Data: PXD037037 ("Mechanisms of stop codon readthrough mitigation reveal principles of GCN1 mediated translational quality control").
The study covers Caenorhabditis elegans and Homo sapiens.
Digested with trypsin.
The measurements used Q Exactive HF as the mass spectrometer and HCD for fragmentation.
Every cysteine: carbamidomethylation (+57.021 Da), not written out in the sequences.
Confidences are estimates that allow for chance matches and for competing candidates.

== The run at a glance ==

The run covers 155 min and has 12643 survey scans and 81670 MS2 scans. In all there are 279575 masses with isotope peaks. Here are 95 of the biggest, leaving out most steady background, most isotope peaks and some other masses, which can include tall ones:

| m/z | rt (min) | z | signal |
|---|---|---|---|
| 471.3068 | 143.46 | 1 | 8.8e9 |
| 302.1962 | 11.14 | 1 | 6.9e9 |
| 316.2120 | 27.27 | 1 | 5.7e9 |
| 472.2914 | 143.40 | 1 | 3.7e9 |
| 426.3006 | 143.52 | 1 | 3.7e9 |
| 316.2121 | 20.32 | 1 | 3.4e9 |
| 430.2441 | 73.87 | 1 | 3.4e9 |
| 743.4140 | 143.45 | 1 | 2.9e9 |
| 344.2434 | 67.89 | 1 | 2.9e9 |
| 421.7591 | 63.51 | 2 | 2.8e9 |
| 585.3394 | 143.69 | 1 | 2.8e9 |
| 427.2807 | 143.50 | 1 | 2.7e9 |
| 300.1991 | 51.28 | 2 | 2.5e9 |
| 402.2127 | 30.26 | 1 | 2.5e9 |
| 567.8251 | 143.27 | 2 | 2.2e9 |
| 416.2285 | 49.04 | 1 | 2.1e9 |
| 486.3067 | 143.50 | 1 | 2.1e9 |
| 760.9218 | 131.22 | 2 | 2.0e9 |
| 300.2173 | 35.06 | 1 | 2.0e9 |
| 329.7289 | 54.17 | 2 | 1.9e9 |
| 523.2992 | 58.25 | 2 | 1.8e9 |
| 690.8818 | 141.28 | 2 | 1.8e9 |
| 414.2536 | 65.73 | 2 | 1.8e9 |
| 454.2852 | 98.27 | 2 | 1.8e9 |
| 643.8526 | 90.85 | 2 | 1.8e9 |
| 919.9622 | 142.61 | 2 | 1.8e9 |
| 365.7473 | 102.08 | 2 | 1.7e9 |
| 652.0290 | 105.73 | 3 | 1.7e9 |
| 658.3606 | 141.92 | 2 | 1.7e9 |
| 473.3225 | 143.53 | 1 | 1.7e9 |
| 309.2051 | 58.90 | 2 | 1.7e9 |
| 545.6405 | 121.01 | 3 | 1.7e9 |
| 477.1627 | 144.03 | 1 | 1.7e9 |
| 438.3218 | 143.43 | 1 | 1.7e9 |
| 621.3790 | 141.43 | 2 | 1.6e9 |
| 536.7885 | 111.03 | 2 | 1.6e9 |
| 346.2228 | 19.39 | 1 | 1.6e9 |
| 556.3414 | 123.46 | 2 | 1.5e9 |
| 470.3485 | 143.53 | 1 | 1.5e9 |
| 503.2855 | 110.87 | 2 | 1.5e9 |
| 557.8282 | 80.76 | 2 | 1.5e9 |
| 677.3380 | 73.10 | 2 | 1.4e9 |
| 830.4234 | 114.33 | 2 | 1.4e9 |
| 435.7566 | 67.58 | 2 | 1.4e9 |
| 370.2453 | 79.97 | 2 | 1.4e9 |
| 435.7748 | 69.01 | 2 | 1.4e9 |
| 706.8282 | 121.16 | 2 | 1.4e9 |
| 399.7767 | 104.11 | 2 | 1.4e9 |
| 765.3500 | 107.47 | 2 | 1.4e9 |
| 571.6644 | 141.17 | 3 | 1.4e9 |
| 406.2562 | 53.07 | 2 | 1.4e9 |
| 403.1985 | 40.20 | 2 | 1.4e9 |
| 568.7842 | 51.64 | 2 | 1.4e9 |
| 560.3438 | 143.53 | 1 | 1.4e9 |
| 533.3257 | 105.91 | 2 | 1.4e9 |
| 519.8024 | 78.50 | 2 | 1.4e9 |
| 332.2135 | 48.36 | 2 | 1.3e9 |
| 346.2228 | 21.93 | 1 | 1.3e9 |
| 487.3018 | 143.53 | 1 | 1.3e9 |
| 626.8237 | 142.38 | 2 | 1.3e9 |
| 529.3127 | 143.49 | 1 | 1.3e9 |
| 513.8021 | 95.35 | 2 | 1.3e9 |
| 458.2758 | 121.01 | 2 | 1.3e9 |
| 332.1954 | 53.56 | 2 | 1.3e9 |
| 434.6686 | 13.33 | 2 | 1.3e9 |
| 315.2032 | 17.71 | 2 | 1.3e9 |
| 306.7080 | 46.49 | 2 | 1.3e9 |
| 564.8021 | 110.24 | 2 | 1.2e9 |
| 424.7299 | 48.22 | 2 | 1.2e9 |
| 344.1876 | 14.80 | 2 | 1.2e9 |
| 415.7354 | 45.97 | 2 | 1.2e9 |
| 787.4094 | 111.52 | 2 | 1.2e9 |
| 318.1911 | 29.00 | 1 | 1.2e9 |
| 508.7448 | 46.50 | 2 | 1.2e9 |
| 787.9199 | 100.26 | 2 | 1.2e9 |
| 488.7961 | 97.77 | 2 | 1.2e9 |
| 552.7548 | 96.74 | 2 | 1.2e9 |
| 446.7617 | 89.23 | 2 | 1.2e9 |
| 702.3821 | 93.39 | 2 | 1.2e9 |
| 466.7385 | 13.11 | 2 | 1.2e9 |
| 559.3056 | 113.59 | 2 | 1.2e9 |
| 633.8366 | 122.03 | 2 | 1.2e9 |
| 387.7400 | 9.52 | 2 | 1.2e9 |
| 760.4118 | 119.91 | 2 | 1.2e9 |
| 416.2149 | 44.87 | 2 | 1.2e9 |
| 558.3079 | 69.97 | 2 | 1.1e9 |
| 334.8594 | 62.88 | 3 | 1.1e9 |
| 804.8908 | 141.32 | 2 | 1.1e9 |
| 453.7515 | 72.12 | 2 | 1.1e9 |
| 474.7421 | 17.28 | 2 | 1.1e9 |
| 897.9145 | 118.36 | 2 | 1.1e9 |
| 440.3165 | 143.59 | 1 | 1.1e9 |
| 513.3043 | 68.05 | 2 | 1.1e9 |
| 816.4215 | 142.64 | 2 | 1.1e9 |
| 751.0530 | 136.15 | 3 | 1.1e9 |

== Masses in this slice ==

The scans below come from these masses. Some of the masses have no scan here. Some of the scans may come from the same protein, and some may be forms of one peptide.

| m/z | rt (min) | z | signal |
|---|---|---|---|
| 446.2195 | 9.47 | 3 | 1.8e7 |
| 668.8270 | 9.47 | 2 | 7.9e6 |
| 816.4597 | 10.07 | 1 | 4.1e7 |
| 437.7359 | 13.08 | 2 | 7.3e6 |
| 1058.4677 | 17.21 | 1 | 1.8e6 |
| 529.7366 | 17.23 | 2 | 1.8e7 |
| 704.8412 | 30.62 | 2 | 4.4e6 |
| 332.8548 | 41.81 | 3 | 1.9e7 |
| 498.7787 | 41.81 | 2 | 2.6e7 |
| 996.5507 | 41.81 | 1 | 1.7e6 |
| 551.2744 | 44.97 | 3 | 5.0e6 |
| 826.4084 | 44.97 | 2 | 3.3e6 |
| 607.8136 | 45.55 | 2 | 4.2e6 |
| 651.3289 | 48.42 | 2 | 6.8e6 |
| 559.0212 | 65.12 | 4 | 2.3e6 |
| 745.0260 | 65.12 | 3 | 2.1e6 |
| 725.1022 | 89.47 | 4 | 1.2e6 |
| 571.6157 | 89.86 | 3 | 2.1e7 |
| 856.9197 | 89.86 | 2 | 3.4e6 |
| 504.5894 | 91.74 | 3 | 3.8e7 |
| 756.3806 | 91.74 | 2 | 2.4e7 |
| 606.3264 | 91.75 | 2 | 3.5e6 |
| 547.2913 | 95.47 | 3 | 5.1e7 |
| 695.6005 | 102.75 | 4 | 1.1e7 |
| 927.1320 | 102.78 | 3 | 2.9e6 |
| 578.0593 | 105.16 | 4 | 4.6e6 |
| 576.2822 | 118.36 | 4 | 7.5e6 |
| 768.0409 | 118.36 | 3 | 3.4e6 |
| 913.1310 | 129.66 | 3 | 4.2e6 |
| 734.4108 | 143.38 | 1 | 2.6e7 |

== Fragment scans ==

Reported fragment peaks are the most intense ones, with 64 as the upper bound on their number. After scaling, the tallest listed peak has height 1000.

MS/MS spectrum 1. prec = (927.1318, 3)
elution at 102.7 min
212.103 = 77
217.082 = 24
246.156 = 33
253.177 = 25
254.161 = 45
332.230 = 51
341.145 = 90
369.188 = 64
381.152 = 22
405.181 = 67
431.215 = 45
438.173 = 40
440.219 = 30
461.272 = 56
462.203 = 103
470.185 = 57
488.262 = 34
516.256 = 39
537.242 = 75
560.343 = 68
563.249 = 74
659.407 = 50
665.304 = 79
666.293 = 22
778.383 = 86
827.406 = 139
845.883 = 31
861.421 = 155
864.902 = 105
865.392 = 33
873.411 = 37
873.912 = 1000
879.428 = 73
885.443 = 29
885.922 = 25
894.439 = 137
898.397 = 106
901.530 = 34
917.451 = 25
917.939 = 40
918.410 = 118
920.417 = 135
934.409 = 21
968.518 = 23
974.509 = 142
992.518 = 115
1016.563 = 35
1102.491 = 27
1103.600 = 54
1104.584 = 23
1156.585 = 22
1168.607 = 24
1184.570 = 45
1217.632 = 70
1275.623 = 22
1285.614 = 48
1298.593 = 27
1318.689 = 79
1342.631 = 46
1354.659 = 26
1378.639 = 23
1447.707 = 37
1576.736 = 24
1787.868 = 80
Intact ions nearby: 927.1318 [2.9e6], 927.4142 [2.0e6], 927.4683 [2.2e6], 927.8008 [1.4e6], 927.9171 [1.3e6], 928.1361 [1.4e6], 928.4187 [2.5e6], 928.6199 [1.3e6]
Fragment assignments:
| m/z | ion |
|---|---|
| 332.230 | y3 +GKK |
| 461.272 | y4 +E |
| 560.343 | y5 +V |
| 659.407 | y6 +V |
| 901.530 | y8 +EI |
| 1016.563 | y9 +D |
| 1103.600 | y10 +S |
| 1217.632 | y11 +N |
| 1318.689 | y12 +T |
| 1447.707 | y13 +E |
| 1787.868 | y16 +PNE |
| 894.439 | y16^2 |
| 381.152 | b3 +DQH |
| 438.173 | b4 +G |
| 537.242 | b5 +V |
| 665.304 | b6 +Q |
| 778.383 | b7 +I |
| 879.428 | b8 +T |
| 440.219 | b8^2 |
| 992.518 | b9 +I |
| 885.443 | y16-H2O^2 |
| 885.922 | y16-NH3^2 |
| 861.421 | b8-H2O |
| 431.215 | b8-H2O^2 |
| 974.509 | b9-H2O |
| 873.411 | b16-H2O^2 |
| 873.912 | b16-NH3^2 |
| 212.103 | int. PN |
| 341.145 | int. PNE |
| 470.185 | int. PNEE |
Leading candidate: DQHGVQITIPNEETNSDEIVVEGKK
Reliability: 99%
Not ruled out: none in contention

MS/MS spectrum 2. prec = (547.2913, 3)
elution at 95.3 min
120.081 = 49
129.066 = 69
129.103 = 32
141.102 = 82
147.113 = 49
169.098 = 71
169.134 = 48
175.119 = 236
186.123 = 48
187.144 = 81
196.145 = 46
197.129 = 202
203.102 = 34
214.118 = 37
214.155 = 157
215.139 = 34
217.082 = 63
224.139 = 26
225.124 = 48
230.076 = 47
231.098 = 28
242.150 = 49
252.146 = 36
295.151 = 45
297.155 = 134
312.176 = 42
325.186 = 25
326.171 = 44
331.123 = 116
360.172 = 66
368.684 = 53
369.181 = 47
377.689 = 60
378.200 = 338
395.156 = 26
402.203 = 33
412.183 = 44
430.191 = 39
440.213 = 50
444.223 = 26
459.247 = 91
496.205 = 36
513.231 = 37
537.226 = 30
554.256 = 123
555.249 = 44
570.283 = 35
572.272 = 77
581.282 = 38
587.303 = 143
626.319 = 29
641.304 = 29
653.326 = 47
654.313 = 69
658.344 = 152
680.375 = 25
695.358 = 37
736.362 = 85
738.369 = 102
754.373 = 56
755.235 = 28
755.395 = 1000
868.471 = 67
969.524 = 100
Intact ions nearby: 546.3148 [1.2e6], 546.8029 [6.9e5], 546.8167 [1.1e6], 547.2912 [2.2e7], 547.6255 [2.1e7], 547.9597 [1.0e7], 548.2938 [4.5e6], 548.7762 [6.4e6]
Fragment assignments:
| m/z | ion |
|---|---|
| 175.119 | y1 +R |
| 312.176 | y2 +H |
| 459.247 | y3 +F |
| 587.303 | y4 +Q |
| 658.344 | y5 +A |
| 755.395 | y6 +P |
| 378.200 | y6^2 |
| 868.471 | y7 +I |
| 969.524 | y8 +T |
| 242.150 | b2 +QI |
| 572.272 | b5 +TDN |
| 295.151 | y2-NH3 |
| 570.283 | y4-NH3 |
| 738.369 | y6-NH3 |
| 224.139 | b2-H2O |
| 225.124 | b2-NH3 |
| 325.186 | b3-H2O |
| 326.171 | b3-NH3 |
| 440.213 | b4-H2O |
| 554.256 | b5-H2O |
| 555.249 | b5-NH3 |
| 653.326 | b6-H2O |
| 654.313 | b6-NH3 |
| 754.373 | b7-H2O |
| 214.155 | a2 |
| 141.102 | int. PA-CO |
| 169.098 | int. PA |
| 186.123 | int. NV-CO |
| 187.144 | int. IT-CO |
| 197.129 | int. IT-H2O |
| 214.118 | int. NV |
| 215.139 | int. IT |
| 217.082 | int. TD |
| 230.076 | int. DN |
| 297.155 | int. PAQ |
| 331.123 | int. TDN |
| 430.191 | int. TDNV |
| 444.223 | int. PAQF |
| 581.282 | int. PAQFH |
| 120.081 | imm F |
Leading candidate: QITDNVTIPAQFHR
Reliability: 99%
Not ruled out: none in contention

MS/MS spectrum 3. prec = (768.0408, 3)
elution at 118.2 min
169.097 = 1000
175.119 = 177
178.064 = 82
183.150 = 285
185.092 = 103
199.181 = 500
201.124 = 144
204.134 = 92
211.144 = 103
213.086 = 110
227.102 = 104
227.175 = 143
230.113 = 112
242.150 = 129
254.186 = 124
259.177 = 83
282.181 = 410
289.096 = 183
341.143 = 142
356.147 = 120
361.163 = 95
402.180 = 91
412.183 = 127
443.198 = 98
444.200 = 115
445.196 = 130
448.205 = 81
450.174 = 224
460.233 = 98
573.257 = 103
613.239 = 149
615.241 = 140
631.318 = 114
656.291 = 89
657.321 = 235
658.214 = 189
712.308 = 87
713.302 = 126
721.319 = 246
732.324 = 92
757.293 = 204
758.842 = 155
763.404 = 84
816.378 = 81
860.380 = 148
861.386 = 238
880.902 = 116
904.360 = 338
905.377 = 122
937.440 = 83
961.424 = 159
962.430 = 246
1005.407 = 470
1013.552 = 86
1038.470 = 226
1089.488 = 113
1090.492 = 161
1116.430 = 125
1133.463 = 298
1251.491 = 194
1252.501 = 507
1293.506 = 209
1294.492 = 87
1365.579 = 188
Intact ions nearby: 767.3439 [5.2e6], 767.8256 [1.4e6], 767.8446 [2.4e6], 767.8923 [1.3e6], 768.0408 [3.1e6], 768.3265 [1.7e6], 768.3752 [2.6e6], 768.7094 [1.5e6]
Fragment assignments: nothing assigned
Leading candidate: no peptide assigned

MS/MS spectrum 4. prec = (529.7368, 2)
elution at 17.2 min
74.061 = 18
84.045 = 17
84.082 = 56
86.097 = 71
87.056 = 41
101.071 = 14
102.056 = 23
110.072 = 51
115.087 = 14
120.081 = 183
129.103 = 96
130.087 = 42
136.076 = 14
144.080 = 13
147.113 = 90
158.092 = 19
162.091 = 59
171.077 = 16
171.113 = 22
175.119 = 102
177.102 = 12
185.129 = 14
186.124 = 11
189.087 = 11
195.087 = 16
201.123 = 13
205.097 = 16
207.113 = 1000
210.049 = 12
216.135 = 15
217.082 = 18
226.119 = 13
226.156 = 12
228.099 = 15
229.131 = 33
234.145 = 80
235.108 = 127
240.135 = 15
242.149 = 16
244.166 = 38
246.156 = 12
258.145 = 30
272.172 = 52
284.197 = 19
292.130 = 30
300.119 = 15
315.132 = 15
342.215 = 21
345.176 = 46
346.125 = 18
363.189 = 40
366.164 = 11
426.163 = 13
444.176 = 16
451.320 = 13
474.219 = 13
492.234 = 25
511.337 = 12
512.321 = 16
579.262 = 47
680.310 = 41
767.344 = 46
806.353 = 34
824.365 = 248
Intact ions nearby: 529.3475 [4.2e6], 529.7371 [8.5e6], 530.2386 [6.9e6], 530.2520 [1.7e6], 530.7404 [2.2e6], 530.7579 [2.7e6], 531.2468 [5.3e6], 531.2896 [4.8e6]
Fragment assignments:
| m/z | ion |
|---|---|
| 147.113 | y1 +K |
| 234.145 | y2 +S |
| 363.189 | y3 +E |
| 492.234 | y4 +E |
| 579.262 | y5 +S |
| 680.310 | y6 +T |
| 767.344 | y7 +S |
| 824.365 | y8 +G |
| 235.108 | b2 +SF |
| 292.130 | b3 +G |
| 129.103 | y1-H2O |
| 130.087 | y1-NH3 |
| 216.135 | y2-H2O |
| 345.176 | y3-H2O |
| 474.219 | y4-H2O |
| 806.353 | y8-H2O |
| 207.113 | a2 |
| 171.077 | int. ST-H2O |
| 177.102 | int. FG-CO |
| 189.087 | int. ST |
| 205.097 | int. FG |
| 217.082 | int. SE |
| 346.125 | int. SEE |
| 74.061 | imm T |
| 84.045 | imm E-H2O |
| 84.082 | imm K-NH3 |
| 102.056 | imm E |
| 120.081 | imm F |
Leading candidate: SFGSTSEESK
Reliability: 99%
Not ruled out: none in contention

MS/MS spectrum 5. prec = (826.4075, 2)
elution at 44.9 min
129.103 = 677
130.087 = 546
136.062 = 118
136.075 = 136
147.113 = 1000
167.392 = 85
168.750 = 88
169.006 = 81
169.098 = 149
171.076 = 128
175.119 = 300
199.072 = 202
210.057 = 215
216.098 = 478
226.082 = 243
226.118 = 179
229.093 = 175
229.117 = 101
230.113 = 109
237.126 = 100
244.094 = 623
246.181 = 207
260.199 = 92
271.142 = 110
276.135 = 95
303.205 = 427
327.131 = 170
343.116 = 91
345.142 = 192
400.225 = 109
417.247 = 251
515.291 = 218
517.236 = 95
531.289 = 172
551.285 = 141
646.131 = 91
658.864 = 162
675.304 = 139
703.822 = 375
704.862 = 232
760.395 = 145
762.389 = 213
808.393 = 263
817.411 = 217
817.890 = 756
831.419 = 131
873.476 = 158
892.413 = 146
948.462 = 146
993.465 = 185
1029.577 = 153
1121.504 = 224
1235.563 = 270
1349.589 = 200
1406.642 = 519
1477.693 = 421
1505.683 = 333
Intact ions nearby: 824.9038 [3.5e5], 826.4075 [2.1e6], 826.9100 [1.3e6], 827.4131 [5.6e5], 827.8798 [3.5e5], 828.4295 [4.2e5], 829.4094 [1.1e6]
Fragment assignments:
| m/z | ion |
|---|---|
| 147.113 | y1 +K |
| 246.181 | y2 +V |
| 303.205 | y3 +G |
| 417.247 | y4 +N |
| 531.289 | y5 +N |
| 760.395 | y7 +TQ |
| 873.476 | y8 +L |
| 1029.577 | y9 +R |
| 515.291 | y9^2 |
| 704.862 | y12^2 +TYD |
| 244.094 | b2 +NE |
| 345.142 | b3 +T |
| 892.413 | b7 |
| 993.465 | b8 +T |
| 1121.504 | b9 +Q |
| 1235.563 | b10 +N |
| 1349.589 | b11 +N |
| 675.304 | b11^2 |
| 1406.642 | b12 +G |
| 703.822 | b12^2 |
| 1505.683 | b13 +V |
| 129.103 | y1-H2O |
| 130.087 | y1-NH3 |
| 400.225 | y4-NH3 |
| 226.082 | b2-H2O |
| 327.131 | b3-H2O |
| 216.098 | a2 |
| 1477.693 | a13 |
| 817.411 | precursor-H2O^2 |
| 817.890 | precursor-NH3^2 |
| 229.093 | int. NN |
| 230.113 | int. TQ |
| 271.142 | int. NGV |
| 136.075 | imm Y |
Leading candidate: NETYDRLTQNNGVK
Reliability: 99%
Not ruled out: none in contention

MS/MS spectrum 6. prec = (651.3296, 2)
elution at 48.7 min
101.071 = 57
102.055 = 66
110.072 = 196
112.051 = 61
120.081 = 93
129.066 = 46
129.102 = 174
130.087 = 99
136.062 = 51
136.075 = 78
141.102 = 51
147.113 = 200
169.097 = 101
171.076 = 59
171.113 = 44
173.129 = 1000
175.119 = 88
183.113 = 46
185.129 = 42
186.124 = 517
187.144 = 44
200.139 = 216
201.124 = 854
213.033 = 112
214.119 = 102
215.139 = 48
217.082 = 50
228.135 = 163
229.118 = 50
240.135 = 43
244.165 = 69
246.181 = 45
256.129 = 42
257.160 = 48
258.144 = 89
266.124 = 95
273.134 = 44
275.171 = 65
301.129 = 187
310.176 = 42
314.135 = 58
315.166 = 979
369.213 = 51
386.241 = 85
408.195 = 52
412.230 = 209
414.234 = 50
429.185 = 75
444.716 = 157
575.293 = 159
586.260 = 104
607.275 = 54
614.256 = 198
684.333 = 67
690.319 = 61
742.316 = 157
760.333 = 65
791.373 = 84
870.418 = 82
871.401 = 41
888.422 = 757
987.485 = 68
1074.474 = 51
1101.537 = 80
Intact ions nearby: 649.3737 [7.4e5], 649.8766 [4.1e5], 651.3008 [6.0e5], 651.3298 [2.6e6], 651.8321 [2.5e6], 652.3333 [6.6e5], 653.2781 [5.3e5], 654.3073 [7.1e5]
Fragment assignments:
| m/z | ion |
|---|---|
| 147.113 | y1 +K |
| 275.171 | y2 +Q |
| 412.230 | y3 +H |
| 575.293 | y4 +Y |
| 690.319 | y5 +D |
| 791.373 | y6 +T |
| 888.422 | y7 +P |
| 444.716 | y7^2 |
| 987.485 | y8 +V |
| 1101.537 | y9 +N |
| 201.124 | b2 +SI |
| 315.166 | b3 +N |
| 414.234 | b4 +V |
| 129.102 | y1-H2O |
| 130.087 | y1-NH3 |
| 257.160 | y2-H2O |
| 258.144 | y2-NH3 |
| 870.418 | y7-H2O |
| 871.401 | y7-NH3 |
| 183.113 | b2-H2O |
| 173.129 | a2 |
| 386.241 | a4 |
| 186.124 | int. NV-CO |
| 200.139 | int. IN-CO |
| 214.119 | int. NV |
| 217.082 | int. TD |
| 228.135 | int. IN |
| 266.124 | int. HQ |
| 273.134 | int. YH-CO |
| 301.129 | int. YH |
| 314.135 | int. PTD |
| 429.185 | int. YHQ |
| 614.256 | int. PTDYH |
| 742.316 | int. PTDYHQ |
| 101.071 | imm Q |
| 110.072 | imm H |
| 136.075 | imm Y |
Leading candidate: SINVPTDYHQK
Reliability: 99%
Not ruled out: none in contention

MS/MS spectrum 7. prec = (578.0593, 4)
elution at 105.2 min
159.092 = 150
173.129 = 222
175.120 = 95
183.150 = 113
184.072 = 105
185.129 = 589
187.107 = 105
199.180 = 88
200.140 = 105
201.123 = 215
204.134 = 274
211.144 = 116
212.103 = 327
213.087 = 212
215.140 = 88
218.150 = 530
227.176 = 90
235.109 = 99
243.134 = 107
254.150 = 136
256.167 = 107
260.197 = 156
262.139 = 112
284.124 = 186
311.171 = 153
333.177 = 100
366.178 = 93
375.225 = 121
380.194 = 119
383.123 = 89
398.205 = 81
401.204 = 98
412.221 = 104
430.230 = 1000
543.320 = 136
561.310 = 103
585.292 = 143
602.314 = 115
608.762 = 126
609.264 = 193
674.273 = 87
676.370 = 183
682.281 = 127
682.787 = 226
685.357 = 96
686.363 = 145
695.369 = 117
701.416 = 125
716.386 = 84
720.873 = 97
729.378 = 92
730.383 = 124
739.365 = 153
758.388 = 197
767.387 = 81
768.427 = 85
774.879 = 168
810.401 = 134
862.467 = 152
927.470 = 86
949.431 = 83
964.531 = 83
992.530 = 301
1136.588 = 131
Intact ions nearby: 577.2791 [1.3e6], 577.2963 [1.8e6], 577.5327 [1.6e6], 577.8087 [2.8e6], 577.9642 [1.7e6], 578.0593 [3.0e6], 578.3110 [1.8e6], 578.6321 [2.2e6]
Fragment assignments:
| m/z | ion |
|---|---|
| 218.150 | y2 +AK |
| 333.177 | y3 +D |
| 430.230 | y4 +P |
| 676.370 | y6 +VF |
| 862.467 | y8 +SV |
| 1136.588 | b11 |
| 767.387 | b15^2 |
| 200.140 | y2-H2O |
| 201.123 | y2-NH3 |
| 412.221 | y4-H2O |
| 184.072 | b3-H2O |
| 758.388 | b15-H2O^2 |
| 284.124 | int. PDA |
| 311.171 | int. PNV |
| 398.205 | int. PNVS |
Leading candidate: GSGVQVIRDSHPNVSVVFPDAK via the M+1 peak
Reliability: 90%
Not ruled out: none in contention

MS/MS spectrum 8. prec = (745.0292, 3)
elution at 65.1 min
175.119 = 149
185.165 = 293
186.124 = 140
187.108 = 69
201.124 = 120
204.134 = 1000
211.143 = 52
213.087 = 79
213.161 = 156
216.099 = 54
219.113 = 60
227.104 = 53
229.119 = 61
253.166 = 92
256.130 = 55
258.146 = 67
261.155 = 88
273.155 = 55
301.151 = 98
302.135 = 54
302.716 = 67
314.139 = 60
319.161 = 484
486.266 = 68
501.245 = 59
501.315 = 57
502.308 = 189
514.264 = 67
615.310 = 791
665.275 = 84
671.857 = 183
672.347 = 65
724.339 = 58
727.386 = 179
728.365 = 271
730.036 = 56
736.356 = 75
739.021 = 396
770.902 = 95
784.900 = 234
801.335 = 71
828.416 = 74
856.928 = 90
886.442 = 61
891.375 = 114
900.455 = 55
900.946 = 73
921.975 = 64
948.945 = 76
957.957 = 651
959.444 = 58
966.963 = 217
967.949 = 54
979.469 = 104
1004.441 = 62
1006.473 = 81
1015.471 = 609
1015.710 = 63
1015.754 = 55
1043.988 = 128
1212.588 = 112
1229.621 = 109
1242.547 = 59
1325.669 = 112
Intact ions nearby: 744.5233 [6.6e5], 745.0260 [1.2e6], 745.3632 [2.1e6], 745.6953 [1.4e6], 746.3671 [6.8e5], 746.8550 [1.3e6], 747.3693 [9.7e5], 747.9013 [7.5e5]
Fragment assignments:
| m/z | ion |
|---|---|
| 204.134 | y2 +GK |
| 319.161 | y3 +D |
| 665.275 | y7 |
| 891.375 | y9 +PE |
| 514.264 | b4 |
| 615.310 | b5 +T |
| 1229.621 | b10 |
| 671.857 | b11^2 +L |
| 784.900 | b13^2 +PE |
| 828.416 | b14^2 +S |
| 856.928 | b15^2 +G |
| 900.455 | b16^2 +S |
| 957.957 | b17^2 +D |
| 1015.471 | b18^2 +D |
| 1043.988 | b19^2 +G |
| 186.124 | y2-H2O |
| 187.108 | y2-NH3 |
| 301.151 | y3-H2O |
| 302.135 | y3-NH3 |
| 736.356 | y14-H2O^2 |
| 253.166 | b2-NH3 |
| 1212.588 | b10-NH3 |
| 1325.669 | b11-NH3 |
| 948.945 | b17-H2O^2 |
| 1006.473 | b18-H2O^2 |
| 486.266 | a4 |
| 739.021 | precursor-H2O^3 |
| 201.124 | int. ID-CO |
| 211.143 | int. LP |
| 227.104 | int. PE |
| 229.119 | int. ID |
Leading candidate: LRDETETRIDLPESGSDDGK
Reliability: 99%
Not ruled out: none in contention

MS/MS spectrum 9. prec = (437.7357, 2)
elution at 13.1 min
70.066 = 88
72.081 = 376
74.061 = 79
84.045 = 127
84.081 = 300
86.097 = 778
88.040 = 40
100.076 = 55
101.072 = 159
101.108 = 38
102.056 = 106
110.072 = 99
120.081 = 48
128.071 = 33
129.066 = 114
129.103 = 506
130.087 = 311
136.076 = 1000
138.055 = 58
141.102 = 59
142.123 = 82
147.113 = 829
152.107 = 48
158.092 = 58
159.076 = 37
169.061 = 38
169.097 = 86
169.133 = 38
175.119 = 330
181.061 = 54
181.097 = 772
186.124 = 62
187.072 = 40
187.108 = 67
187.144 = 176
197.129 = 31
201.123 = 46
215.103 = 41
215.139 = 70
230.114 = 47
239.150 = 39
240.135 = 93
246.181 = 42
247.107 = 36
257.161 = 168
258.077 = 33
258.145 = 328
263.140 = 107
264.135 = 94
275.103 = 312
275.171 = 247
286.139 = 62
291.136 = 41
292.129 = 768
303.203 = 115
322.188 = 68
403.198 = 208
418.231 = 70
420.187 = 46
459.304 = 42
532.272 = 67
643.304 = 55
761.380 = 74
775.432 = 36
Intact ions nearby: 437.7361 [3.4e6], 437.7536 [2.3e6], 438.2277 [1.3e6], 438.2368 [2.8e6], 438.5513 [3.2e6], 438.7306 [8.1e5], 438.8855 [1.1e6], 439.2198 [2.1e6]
Compared with scan 5, this peptide measures about 777.34 Da lighter. Recurring here: that scan's y1, y2 and y3.
Fragment assignments:
| m/z | ion |
|---|---|
| 147.113 | y1 +K |
| 246.181 | y2 +V |
| 303.203 | y3 +G |
| 418.231 | y4 +N(+0.98) |
| 532.272 | y5 +N |
| 761.380 | y7 +TQ |
| 215.139 | b2 +LT |
| 129.103 | y1-H2O |
| 130.087 | y1-NH3 |
| 643.304 | y6-NH3 |
| 197.129 | b2-H2O |
| 187.144 | a2 |
| 72.081 | imm V |
| 74.061 | imm T |
| 84.045 | imm Q-NH3 |
| 84.081 | imm K-NH3 |
| 86.097 | imm L/I |
| 101.072 | imm Q |
| 101.108 | imm K |
Leading candidate: LTQNN(+0.98)GVK
Reliability: 98%
Not ruled out: none in contention

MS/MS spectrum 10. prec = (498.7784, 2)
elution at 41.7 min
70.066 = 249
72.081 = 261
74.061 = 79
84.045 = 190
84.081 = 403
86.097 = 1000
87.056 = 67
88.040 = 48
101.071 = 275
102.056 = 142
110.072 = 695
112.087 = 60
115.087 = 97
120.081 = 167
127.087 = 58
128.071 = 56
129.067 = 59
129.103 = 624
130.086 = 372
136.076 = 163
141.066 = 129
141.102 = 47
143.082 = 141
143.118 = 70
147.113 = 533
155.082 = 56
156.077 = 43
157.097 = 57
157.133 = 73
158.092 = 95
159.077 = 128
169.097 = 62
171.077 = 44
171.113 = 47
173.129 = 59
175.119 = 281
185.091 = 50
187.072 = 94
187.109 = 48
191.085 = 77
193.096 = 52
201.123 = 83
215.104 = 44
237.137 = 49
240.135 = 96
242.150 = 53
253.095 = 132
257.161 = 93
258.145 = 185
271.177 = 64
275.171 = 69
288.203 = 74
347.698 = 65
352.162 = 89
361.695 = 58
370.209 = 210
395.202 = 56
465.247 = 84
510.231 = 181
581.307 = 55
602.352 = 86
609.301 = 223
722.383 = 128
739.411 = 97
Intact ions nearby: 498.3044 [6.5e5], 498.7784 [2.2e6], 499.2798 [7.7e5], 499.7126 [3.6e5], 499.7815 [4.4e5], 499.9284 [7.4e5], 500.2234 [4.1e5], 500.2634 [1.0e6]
Fragment assignments:
| m/z | ion |
|---|---|
| 147.113 | y1 +K |
| 275.171 | y2 +Q |
| 602.352 | y5 +DVL |
| 739.411 | y6 +H |
| 370.209 | y6^2 |
| 258.145 | b3 +SGI |
| 395.202 | b4 +H |
| 510.231 | b5 +D |
| 609.301 | b6 +V |
| 722.383 | b7 +L |
| 361.695 | b7^2 |
| 129.103 | y1-H2O |
| 130.086 | y1-NH3 |
| 257.161 | y2-H2O |
| 240.135 | b3-H2O |
| 581.307 | a6 |
| 143.118 | int. GI-CO |
| 171.113 | int. GI |
| 187.109 | int. DV-CO |
| 215.104 | int. DV |
| 242.150 | int. LQ |
| 253.095 | int. HD |
| 352.162 | int. HDV |
| 465.247 | int. IHDV |
| 72.081 | imm V |
| 84.045 | imm Q-NH3 |
| 84.081 | imm K-NH3 |
| 86.097 | imm L/I |
| 88.040 | imm D |
| 101.071 | imm Q |
| 110.072 | imm H |
Leading candidate: SGIHDVLQK
Reliability: 99%
Not ruled out: none in contention

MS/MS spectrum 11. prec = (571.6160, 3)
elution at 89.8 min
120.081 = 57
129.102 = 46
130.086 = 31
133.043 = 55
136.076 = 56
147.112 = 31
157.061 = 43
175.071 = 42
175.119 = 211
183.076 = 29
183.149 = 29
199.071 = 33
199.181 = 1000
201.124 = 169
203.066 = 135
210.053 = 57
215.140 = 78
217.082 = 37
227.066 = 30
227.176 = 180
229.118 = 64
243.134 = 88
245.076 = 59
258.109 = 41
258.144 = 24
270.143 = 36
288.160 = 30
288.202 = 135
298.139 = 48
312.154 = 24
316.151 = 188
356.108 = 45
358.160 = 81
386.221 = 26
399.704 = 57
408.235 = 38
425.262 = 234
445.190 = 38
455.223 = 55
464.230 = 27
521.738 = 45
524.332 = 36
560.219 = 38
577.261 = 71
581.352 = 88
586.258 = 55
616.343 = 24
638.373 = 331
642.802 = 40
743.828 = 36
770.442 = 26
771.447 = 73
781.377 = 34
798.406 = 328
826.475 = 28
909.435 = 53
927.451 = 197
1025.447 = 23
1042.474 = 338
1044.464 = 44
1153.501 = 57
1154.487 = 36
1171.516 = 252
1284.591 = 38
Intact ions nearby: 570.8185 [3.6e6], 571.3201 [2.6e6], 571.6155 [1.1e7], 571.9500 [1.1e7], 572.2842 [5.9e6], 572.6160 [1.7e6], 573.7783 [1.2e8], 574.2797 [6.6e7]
Fragment assignments:
| m/z | ion |
|---|---|
| 175.119 | y1 +R |
| 288.202 | y2 +I |
| 425.262 | y3 +H |
| 524.332 | y4 +V |
| 581.352 | y5 +G |
| 638.373 | y6 +G |
| 798.406 | y7 +C |
| 399.704 | y7^2 |
| 927.451 | y8 +E |
| 464.230 | y8^2 |
| 1042.474 | y9 +D |
| 521.738 | y9^2 |
| 1171.516 | y10 +E |
| 586.258 | y10^2 |
| 1284.591 | y11 +I |
| 642.802 | y11^2 |
| 743.828 | y13^2 +SD |
| 227.176 | b2 +LI |
| 408.235 | y3-NH3 |
| 781.377 | y7-NH3 |
| 909.435 | y8-H2O |
| 455.223 | y8-H2O^2 |
| 1025.447 | y9-NH3 |
| 1153.501 | y10-H2O |
| 1154.487 | y10-NH3 |
| 577.261 | y10-H2O^2 |
| 199.181 | a2 |
| 175.071 | int. SD-CO |
| 201.124 | int. IS |
| 203.066 | int. SD |
| 215.140 | int. IE-CO |
| 217.082 | int. ED-CO |
| 227.066 | int. ED-H2O |
| 229.118 | int. DI |
| 243.134 | int. IE |
| 245.076 | int. ED |
| 298.139 | int. ISD-H2O |
| 316.151 | int. ISD |
| 358.160 | int. DIE |
| 445.190 | int. SDIE |
| 133.043 | imm C(cam) |
Leading candidate: LISDIEDECGGVHIR
Reliability: 99%
Not ruled out: none in contention

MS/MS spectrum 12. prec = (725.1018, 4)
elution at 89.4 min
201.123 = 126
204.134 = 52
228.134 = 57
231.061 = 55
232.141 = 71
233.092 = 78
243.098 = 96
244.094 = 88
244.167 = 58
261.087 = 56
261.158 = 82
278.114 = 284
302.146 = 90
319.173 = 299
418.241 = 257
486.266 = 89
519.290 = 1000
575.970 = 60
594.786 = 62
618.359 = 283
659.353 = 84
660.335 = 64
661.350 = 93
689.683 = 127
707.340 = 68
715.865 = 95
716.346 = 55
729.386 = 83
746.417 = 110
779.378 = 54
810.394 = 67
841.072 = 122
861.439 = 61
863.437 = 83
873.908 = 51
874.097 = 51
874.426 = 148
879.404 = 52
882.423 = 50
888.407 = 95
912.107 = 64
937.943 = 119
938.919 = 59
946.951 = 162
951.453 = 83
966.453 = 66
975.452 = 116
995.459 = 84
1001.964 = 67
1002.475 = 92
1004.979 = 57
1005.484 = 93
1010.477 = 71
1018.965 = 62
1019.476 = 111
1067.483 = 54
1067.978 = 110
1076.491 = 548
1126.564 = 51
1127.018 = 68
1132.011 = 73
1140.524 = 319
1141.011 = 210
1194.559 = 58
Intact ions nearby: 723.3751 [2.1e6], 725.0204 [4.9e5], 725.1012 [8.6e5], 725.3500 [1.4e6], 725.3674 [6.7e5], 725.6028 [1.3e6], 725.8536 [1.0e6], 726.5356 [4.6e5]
Fragment assignments:
| m/z | ion |
|---|---|
| 232.141 | y2 +GR |
| 319.173 | y3 +S |
| 418.241 | y4 +V |
| 519.290 | y5 +T |
| 618.359 | y6 +V |
| 746.417 | y7 +Q |
| 861.439 | y8 +D |
| 841.072 | y23^3 |
| 874.097 | y24^3 +V |
| 912.107 | y25^3 +N |
| 278.114 | b2 +YN |
| 810.394 | b13^2 |
| 882.423 | b15^2 +GS |
| 946.951 | b16^2 +E |
| 975.452 | b17^2 +G |
| 1018.965 | b18^2 +S |
| 1076.491 | b19^2 +D |
| 1140.524 | b20^2 +Q |
| 302.146 | y3-NH3 |
| 729.386 | y7-NH3 |
| 261.087 | b2-NH3 |
| 863.437 | b7-NH3 |
| 594.786 | b10-NH3^2 |
| 873.908 | b15-NH3^2 |
| 937.943 | b16-H2O^2 |
| 966.453 | b17-H2O^2 |
| 1067.483 | b19-H2O^2 |
| 1067.978 | b19-NH3^2 |
| 1132.011 | b20-NH3^2 |
| 201.123 | int. SI |
| 228.134 | int. QV |
| 244.094 | int. DQ |
| 874.426 | y24^3 iso1 |
Leading candidate: YNVSIRFPNNREEGSEGSDQVTVSGR
Reliability: 99%
Not ruled out: none in contention

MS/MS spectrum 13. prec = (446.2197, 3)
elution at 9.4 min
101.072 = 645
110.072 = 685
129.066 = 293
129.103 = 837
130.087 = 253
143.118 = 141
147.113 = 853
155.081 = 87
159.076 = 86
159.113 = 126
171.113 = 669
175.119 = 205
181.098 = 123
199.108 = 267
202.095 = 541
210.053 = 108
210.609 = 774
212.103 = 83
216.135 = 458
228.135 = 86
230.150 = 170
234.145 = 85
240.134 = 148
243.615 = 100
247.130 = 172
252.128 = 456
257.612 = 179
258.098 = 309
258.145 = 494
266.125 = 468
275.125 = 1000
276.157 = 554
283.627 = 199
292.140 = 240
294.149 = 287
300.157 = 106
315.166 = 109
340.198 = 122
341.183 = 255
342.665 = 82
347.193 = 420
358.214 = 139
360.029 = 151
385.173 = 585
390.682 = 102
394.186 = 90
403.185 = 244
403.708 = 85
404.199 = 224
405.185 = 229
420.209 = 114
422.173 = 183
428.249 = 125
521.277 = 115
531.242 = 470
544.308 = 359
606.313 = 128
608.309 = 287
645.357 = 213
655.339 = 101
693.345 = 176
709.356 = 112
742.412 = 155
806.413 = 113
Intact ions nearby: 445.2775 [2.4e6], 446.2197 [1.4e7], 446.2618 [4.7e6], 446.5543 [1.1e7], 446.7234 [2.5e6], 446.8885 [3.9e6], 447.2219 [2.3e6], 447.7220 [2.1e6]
Fragment assignments:
| m/z | ion |
|---|---|
| 147.113 | y1 +K |
| 294.149 | y2 +M(+15.99) |
| 521.277 | y4 +VQ |
| 608.309 | y5 +S |
| 709.356 | y6 +T |
| 806.413 | y7 +P |
| 403.708 | y7^2 |
| 275.125 | b2 +HH |
| 403.185 | b3 +Q |
| 202.095 | b3^2 |
| 531.242 | b4 +Q |
| 266.125 | b4^2 |
| 129.103 | y1-H2O |
| 130.087 | y1-NH3 |
| 230.150 | y2-CH4SO |
| 404.199 | y3-H2O |
| 405.185 | y3-NH3 |
| 544.308 | y5-CH4SO |
| 645.357 | y6-CH4SO |
| 742.412 | y7-CH4SO |
| 385.173 | b3-H2O |
| 257.612 | b4-NH3^2 |
| 247.130 | a2 |
| 315.166 | int. SVQ |
| 394.186 | int. HQQ |
| 101.072 | imm Q |
| 110.072 | imm H |
Leading candidate: HHQQPTSVQM(+15.99)K
Reliability: 99%
Not ruled out: none in contention

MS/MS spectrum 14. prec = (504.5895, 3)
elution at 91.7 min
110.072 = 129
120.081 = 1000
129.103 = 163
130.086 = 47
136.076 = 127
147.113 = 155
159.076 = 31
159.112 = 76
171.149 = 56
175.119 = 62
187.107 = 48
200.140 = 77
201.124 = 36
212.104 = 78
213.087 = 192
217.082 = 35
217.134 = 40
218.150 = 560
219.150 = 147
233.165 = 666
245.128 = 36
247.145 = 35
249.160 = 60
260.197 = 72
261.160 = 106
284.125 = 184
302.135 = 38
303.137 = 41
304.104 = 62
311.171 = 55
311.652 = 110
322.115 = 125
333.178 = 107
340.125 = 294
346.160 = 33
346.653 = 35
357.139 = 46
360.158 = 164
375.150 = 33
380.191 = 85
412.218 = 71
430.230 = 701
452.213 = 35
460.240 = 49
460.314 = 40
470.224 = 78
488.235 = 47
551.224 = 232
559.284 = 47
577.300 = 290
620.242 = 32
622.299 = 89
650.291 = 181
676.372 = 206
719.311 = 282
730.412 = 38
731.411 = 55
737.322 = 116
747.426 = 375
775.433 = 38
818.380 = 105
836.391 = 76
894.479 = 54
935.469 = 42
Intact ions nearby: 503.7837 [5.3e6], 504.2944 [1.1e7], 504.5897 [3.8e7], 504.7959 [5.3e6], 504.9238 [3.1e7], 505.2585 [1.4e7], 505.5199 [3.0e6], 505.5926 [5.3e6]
Fragment assignments:
| m/z | ion |
|---|---|
| 147.113 | y1 +K |
| 218.150 | y2 +A |
| 333.178 | y3 +D |
| 430.230 | y4 +P |
| 577.300 | y5 +F |
| 676.372 | y6 +V |
| 775.433 | y7 +V |
| 340.125 | b3 +DSH |
| 551.224 | b5 +PN |
| 650.291 | b6 +V |
| 737.322 | b7 +S |
| 836.391 | b8 +V |
| 129.103 | y1-H2O |
| 130.086 | y1-NH3 |
| 200.140 | y2-H2O |
| 201.124 | y2-NH3 |
| 412.218 | y4-H2O |
| 559.284 | y5-H2O |
| 322.115 | b3-H2O |
| 719.311 | b7-H2O |
| 360.158 | b7-H2O^2 |
| 818.380 | b8-H2O |
| 622.299 | a6 |
| 159.112 | int. VS-CO |
| 187.107 | int. VS |
| 212.104 | int. PN |
| 213.087 | int. PD |
| 217.134 | int. FP-CO |
| 219.150 | int. VF-CO |
| 245.128 | int. FP |
| 247.145 | int. VF |
| 284.125 | int. PDA |
| 311.171 | int. PNV |
| 110.072 | imm H |
| 120.081 | imm F |
Leading candidate: DSHPNVSVVFPDAK
Reliability: 99%
Not ruled out: none in contention

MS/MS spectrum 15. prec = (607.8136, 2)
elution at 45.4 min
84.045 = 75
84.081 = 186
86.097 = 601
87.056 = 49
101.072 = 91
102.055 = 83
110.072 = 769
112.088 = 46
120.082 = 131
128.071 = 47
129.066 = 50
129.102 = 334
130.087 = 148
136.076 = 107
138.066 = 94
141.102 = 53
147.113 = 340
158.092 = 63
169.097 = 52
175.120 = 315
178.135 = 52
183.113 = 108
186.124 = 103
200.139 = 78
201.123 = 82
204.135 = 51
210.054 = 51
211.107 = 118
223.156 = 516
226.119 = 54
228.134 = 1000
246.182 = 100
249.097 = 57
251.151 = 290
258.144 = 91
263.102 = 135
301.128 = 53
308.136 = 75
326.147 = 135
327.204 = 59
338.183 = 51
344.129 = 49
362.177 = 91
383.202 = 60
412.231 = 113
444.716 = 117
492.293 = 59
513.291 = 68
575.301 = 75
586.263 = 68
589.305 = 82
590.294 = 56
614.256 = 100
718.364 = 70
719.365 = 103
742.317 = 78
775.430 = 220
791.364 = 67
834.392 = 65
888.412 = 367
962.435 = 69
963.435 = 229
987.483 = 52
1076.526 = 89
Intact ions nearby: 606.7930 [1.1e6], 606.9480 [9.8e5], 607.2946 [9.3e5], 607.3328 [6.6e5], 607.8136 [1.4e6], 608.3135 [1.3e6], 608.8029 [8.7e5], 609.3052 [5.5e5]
Against scan 6, this peptide measures about 87.03 Da lighter. Shared peaks include that scan's y1, y3, y4, y6, y7, y7^2 and y8. Shifted by that mass: scan 6's b3 to 228.134 (b2 here), b4 to 327.204 (b3 here).
Fragment assignments:
| m/z | ion |
|---|---|
| 147.113 | y1 +K |
| 412.231 | y3 +HQ |
| 575.301 | y4 +Y |
| 791.364 | y6 +TD |
| 888.412 | y7 +P |
| 444.716 | y7^2 |
| 987.483 | y8 +V |
| 228.134 | b2 +IN |
| 327.204 | b3 +V |
| 129.102 | y1-H2O |
| 130.087 | y1-NH3 |
| 258.144 | y2-NH3 |
| 211.107 | b2-NH3 |
| 200.139 | a2 |
| 301.128 | int. YH |
| 614.256 | int. PTDYH |
| 742.317 | int. PTDYHQ |
| 84.045 | imm Q-NH3 |
| 84.081 | imm K-NH3 |
| 86.097 | imm L/I |
| 87.056 | imm N |
| 101.072 | imm Q |
| 110.072 | imm H |
| 136.076 | imm Y |
Leading candidate: INVPTDYHQK
Reliability: 99%
Not ruled out: none in contention

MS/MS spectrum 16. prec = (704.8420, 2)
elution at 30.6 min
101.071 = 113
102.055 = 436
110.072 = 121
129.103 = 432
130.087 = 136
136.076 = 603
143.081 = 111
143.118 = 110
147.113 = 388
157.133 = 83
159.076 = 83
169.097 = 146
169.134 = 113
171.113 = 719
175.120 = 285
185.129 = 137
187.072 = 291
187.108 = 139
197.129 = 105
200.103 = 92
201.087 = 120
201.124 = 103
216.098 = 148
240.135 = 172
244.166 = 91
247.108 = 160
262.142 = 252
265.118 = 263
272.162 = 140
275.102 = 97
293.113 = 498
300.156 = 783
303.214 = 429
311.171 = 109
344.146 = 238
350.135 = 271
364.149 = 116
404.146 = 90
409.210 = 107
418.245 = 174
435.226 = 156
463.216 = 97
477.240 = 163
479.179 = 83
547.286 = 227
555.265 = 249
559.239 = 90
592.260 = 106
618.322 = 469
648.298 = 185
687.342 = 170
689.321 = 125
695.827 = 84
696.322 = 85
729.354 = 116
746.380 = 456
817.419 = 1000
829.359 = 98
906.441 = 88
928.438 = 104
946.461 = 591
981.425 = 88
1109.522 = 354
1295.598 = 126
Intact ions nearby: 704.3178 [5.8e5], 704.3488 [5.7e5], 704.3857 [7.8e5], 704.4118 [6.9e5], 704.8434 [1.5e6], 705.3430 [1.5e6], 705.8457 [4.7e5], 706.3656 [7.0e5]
Fragment assignments:
| m/z | ion |
|---|---|
| 147.113 | y1 +K |
| 303.214 | y2 +R |
| 418.245 | y3 +D |
| 547.286 | y4 +E |
| 618.322 | y5 +A |
| 746.380 | y6 +Q |
| 817.419 | y7 +A |
| 409.210 | y7^2 |
| 946.461 | y8 +E |
| 1109.522 | y9 +Y |
| 555.265 | y9^2 |
| 1295.598 | y11 +GE |
| 648.298 | y11^2 |
| 171.113 | b2 +LG |
| 300.156 | b3 +E |
| 463.216 | b4 +Y |
| 592.260 | b5 +E |
| 129.103 | y1-H2O |
| 130.087 | y1-NH3 |
| 729.354 | y6-NH3 |
| 143.118 | a2 |
| 272.162 | a3 |
| 435.226 | a4 |
| 695.827 | precursor-H2O^2 |
| 696.322 | precursor-NH3^2 |
| 159.076 | int. GE-CO |
| 187.072 | int. GE |
| 200.103 | int. AQ |
| 201.087 | int. EA |
| 265.118 | int. EY-CO |
| 275.102 | int. EY-H2O |
| 293.113 | int. EY |
| 350.135 | int. GEY |
| 364.149 | int. YEA |
| 479.179 | int. GEYE |
| 101.071 | imm Q |
| 102.055 | imm E |
| 136.076 | imm Y |
Leading candidate: LGEYEAQAEDRK
Reliability: 99%
Not ruled out: none in contention

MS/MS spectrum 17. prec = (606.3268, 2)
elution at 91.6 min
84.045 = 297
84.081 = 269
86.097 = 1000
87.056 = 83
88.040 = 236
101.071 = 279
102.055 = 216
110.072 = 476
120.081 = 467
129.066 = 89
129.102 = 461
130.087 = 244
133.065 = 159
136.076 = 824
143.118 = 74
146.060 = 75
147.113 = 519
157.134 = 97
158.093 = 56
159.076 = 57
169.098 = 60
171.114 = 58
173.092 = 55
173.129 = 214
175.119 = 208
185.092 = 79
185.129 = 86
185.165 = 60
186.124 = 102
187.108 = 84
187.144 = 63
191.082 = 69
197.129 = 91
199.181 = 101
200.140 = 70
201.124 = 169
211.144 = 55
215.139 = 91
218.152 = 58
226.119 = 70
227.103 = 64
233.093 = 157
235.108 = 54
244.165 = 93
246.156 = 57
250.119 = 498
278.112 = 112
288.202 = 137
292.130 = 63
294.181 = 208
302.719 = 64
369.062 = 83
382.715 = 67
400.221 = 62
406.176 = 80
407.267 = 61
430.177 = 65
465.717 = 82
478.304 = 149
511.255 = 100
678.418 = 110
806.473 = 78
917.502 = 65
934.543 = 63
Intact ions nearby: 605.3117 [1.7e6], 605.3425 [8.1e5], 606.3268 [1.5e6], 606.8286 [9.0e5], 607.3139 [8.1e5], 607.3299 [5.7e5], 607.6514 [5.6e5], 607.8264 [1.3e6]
Fragment assignments:
| m/z | ion |
|---|---|
| 147.113 | y1 +K |
| 294.181 | y2 +F |
| 407.267 | y3 +I |
| 478.304 | y4 +A |
| 678.418 | y6 +TV |
| 806.473 | y7 +Q |
| 934.543 | y8 +Q |
| 278.112 | b2 +NY |
| 406.176 | b3 +Q |
| 129.102 | y1-H2O |
| 130.087 | y1-NH3 |
| 917.502 | y8-NH3 |
| 87.056 | a1 |
| 250.119 | a2 |
| 143.118 | int. VA-CO |
| 157.134 | int. AI-CO |
| 171.114 | int. VA |
| 173.129 | int. TV-CO |
| 185.129 | int. AI |
| 201.124 | int. TV |
| 292.130 | int. YQ |
| 400.221 | int. QTVA |
| 84.045 | imm Q-NH3 |
| 84.081 | imm K-NH3 |
| 86.097 | imm L/I |
| 101.071 | imm Q |
| 120.081 | imm F |
| 136.076 | imm Y |
Leading candidate: NYQQTVAIFK
Reliability: 99%
Not ruled out: none in contention

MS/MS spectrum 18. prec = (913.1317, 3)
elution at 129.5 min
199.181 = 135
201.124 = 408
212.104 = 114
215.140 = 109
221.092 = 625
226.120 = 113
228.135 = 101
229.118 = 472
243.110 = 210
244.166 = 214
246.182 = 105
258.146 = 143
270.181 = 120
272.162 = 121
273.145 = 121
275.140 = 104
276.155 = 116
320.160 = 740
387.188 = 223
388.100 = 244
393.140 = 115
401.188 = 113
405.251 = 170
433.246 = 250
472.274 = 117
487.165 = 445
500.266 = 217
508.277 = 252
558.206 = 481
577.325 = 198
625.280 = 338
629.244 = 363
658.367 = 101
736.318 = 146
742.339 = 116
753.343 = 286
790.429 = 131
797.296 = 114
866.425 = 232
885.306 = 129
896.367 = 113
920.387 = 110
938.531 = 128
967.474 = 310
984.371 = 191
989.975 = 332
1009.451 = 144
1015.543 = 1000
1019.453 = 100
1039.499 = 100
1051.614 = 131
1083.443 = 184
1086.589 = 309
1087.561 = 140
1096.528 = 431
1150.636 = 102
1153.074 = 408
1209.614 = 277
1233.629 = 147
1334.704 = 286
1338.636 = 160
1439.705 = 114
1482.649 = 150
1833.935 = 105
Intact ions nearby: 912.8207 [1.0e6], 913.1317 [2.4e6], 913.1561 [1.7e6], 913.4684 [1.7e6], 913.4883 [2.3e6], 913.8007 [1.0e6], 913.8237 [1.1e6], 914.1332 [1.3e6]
Fragment assignments:
| m/z | ion |
|---|---|
| 276.155 | y2 +EK |
| 625.280 | y5 +GYE |
| 753.343 | y6 +Q |
| 866.425 | y7 +I |
| 967.474 | y8 +T |
| 989.975 | y17^2 |
| 1039.499 | y18^2 +V |
| 1096.528 | y19^2 +N |
| 1153.074 | y20^2 +I |
| 1209.614 | y21^2 +I |
| 221.092 | b2 +YG |
| 320.160 | b3 +V |
| 433.246 | b4 +I |
| 258.146 | y2-H2O |
| 387.188 | y3-H2O |
| 736.318 | y6-NH3 |
| 405.251 | a4 |
| 270.181 | int. GVI |
Leading candidate: YGVIINVPREDGNETITIQGYEEK
Reliability: 90%
Not ruled out: none in contention

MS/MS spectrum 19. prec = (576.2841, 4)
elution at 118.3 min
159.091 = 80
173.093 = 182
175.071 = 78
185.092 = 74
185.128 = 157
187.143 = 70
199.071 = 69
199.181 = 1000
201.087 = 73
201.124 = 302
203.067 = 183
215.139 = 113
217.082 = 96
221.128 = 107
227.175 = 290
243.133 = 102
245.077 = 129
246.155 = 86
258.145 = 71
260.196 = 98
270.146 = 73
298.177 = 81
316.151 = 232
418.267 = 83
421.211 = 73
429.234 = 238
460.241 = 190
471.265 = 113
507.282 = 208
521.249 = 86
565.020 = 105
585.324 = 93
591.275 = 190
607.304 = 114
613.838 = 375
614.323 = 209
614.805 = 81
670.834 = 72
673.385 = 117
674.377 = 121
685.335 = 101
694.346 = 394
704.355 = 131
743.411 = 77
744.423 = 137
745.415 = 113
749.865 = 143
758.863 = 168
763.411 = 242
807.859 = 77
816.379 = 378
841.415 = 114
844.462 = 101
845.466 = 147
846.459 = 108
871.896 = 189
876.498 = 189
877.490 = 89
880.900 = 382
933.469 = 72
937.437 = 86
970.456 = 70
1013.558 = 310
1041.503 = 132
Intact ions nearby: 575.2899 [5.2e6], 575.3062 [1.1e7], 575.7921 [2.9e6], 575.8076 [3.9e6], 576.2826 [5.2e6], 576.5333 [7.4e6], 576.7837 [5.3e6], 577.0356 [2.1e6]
Fragment assignments: nothing assigned
Leading candidate: unidentified

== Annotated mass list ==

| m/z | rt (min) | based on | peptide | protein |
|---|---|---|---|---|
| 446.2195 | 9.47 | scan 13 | HHQQPTSVQM(+15.99)K | vgln-1 |
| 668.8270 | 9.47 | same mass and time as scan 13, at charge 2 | HHQQPTSVQM(+15.99)K | vgln-1 |
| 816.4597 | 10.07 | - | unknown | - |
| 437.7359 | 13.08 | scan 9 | LTQNN(+0.98)GVK | vgln-1 |
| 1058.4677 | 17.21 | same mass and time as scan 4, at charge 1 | SFGSTSEESK | vgln-1 |
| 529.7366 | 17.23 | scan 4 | SFGSTSEESK | vgln-1 |
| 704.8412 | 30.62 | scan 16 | LGEYEAQAEDRK | vgln-1 |
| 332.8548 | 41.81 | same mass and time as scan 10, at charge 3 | SGIHDVLQK | vgln-1 |
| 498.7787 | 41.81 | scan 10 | SGIHDVLQK | vgln-1 |
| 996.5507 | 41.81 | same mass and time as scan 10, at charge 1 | SGIHDVLQK | vgln-1 |
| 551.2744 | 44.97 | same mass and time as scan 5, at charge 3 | NETYDRLTQNNGVK | vgln-1 |
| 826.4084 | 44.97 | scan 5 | NETYDRLTQNNGVK | vgln-1 |
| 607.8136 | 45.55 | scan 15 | INVPTDYHQK | vgln-1 |
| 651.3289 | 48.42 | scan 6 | SINVPTDYHQK | vgln-1 |
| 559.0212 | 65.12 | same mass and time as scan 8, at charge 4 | LRDETETRIDLPESGSDDGK | vgln-1 |
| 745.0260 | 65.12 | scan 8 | LRDETETRIDLPESGSDDGK | vgln-1 |
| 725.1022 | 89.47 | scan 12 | YNVSIRFPNNREEGSEGSDQVTVSGR | vgln-1 |
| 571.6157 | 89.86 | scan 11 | LISDIEDECGGVHIR | vgln-1 |
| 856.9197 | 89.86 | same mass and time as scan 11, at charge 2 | LISDIEDECGGVHIR | vgln-1 |
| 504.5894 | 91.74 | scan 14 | DSHPNVSVVFPDAK | vgln-1 |
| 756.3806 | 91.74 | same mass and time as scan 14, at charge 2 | DSHPNVSVVFPDAK | vgln-1 |
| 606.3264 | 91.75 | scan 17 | NYQQTVAIFK | vgln-1 |
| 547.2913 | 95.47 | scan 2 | QITDNVTIPAQFHR | vgln-1 |
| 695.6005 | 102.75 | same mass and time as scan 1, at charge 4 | DQHGVQITIPNEETNSDEIVVEGKK | vgln-1 |
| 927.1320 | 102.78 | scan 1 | DQHGVQITIPNEETNSDEIVVEGKK | vgln-1 |
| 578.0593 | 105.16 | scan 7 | GSGVQVIRDSHPNVSVVFPDAK via the M+1 peak | vgln-1 |
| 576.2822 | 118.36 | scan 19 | unknown | - |
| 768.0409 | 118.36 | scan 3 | unknown | - |
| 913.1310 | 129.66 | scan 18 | YGVIINVPREDGNETITIQGYEEK | vgln-1 |
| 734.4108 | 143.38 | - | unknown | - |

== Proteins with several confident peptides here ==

- Scans 1, 2, 4, 5, 6, 7, 8, 9, 10, 11, 12, 13, 14, 15, 16, 17 and 18: 17 peptides of K Homology domain-containing protein (vgln-1, Q17832). These scans cover residues 78-87, 227-240, 300-308, 446-470, 510-531, 564-573, 590-609, 658-672, 856-869, 886-911, 992-1003, 1010-1020, 1036-1059 and 1171-1181 of its 1220 residues.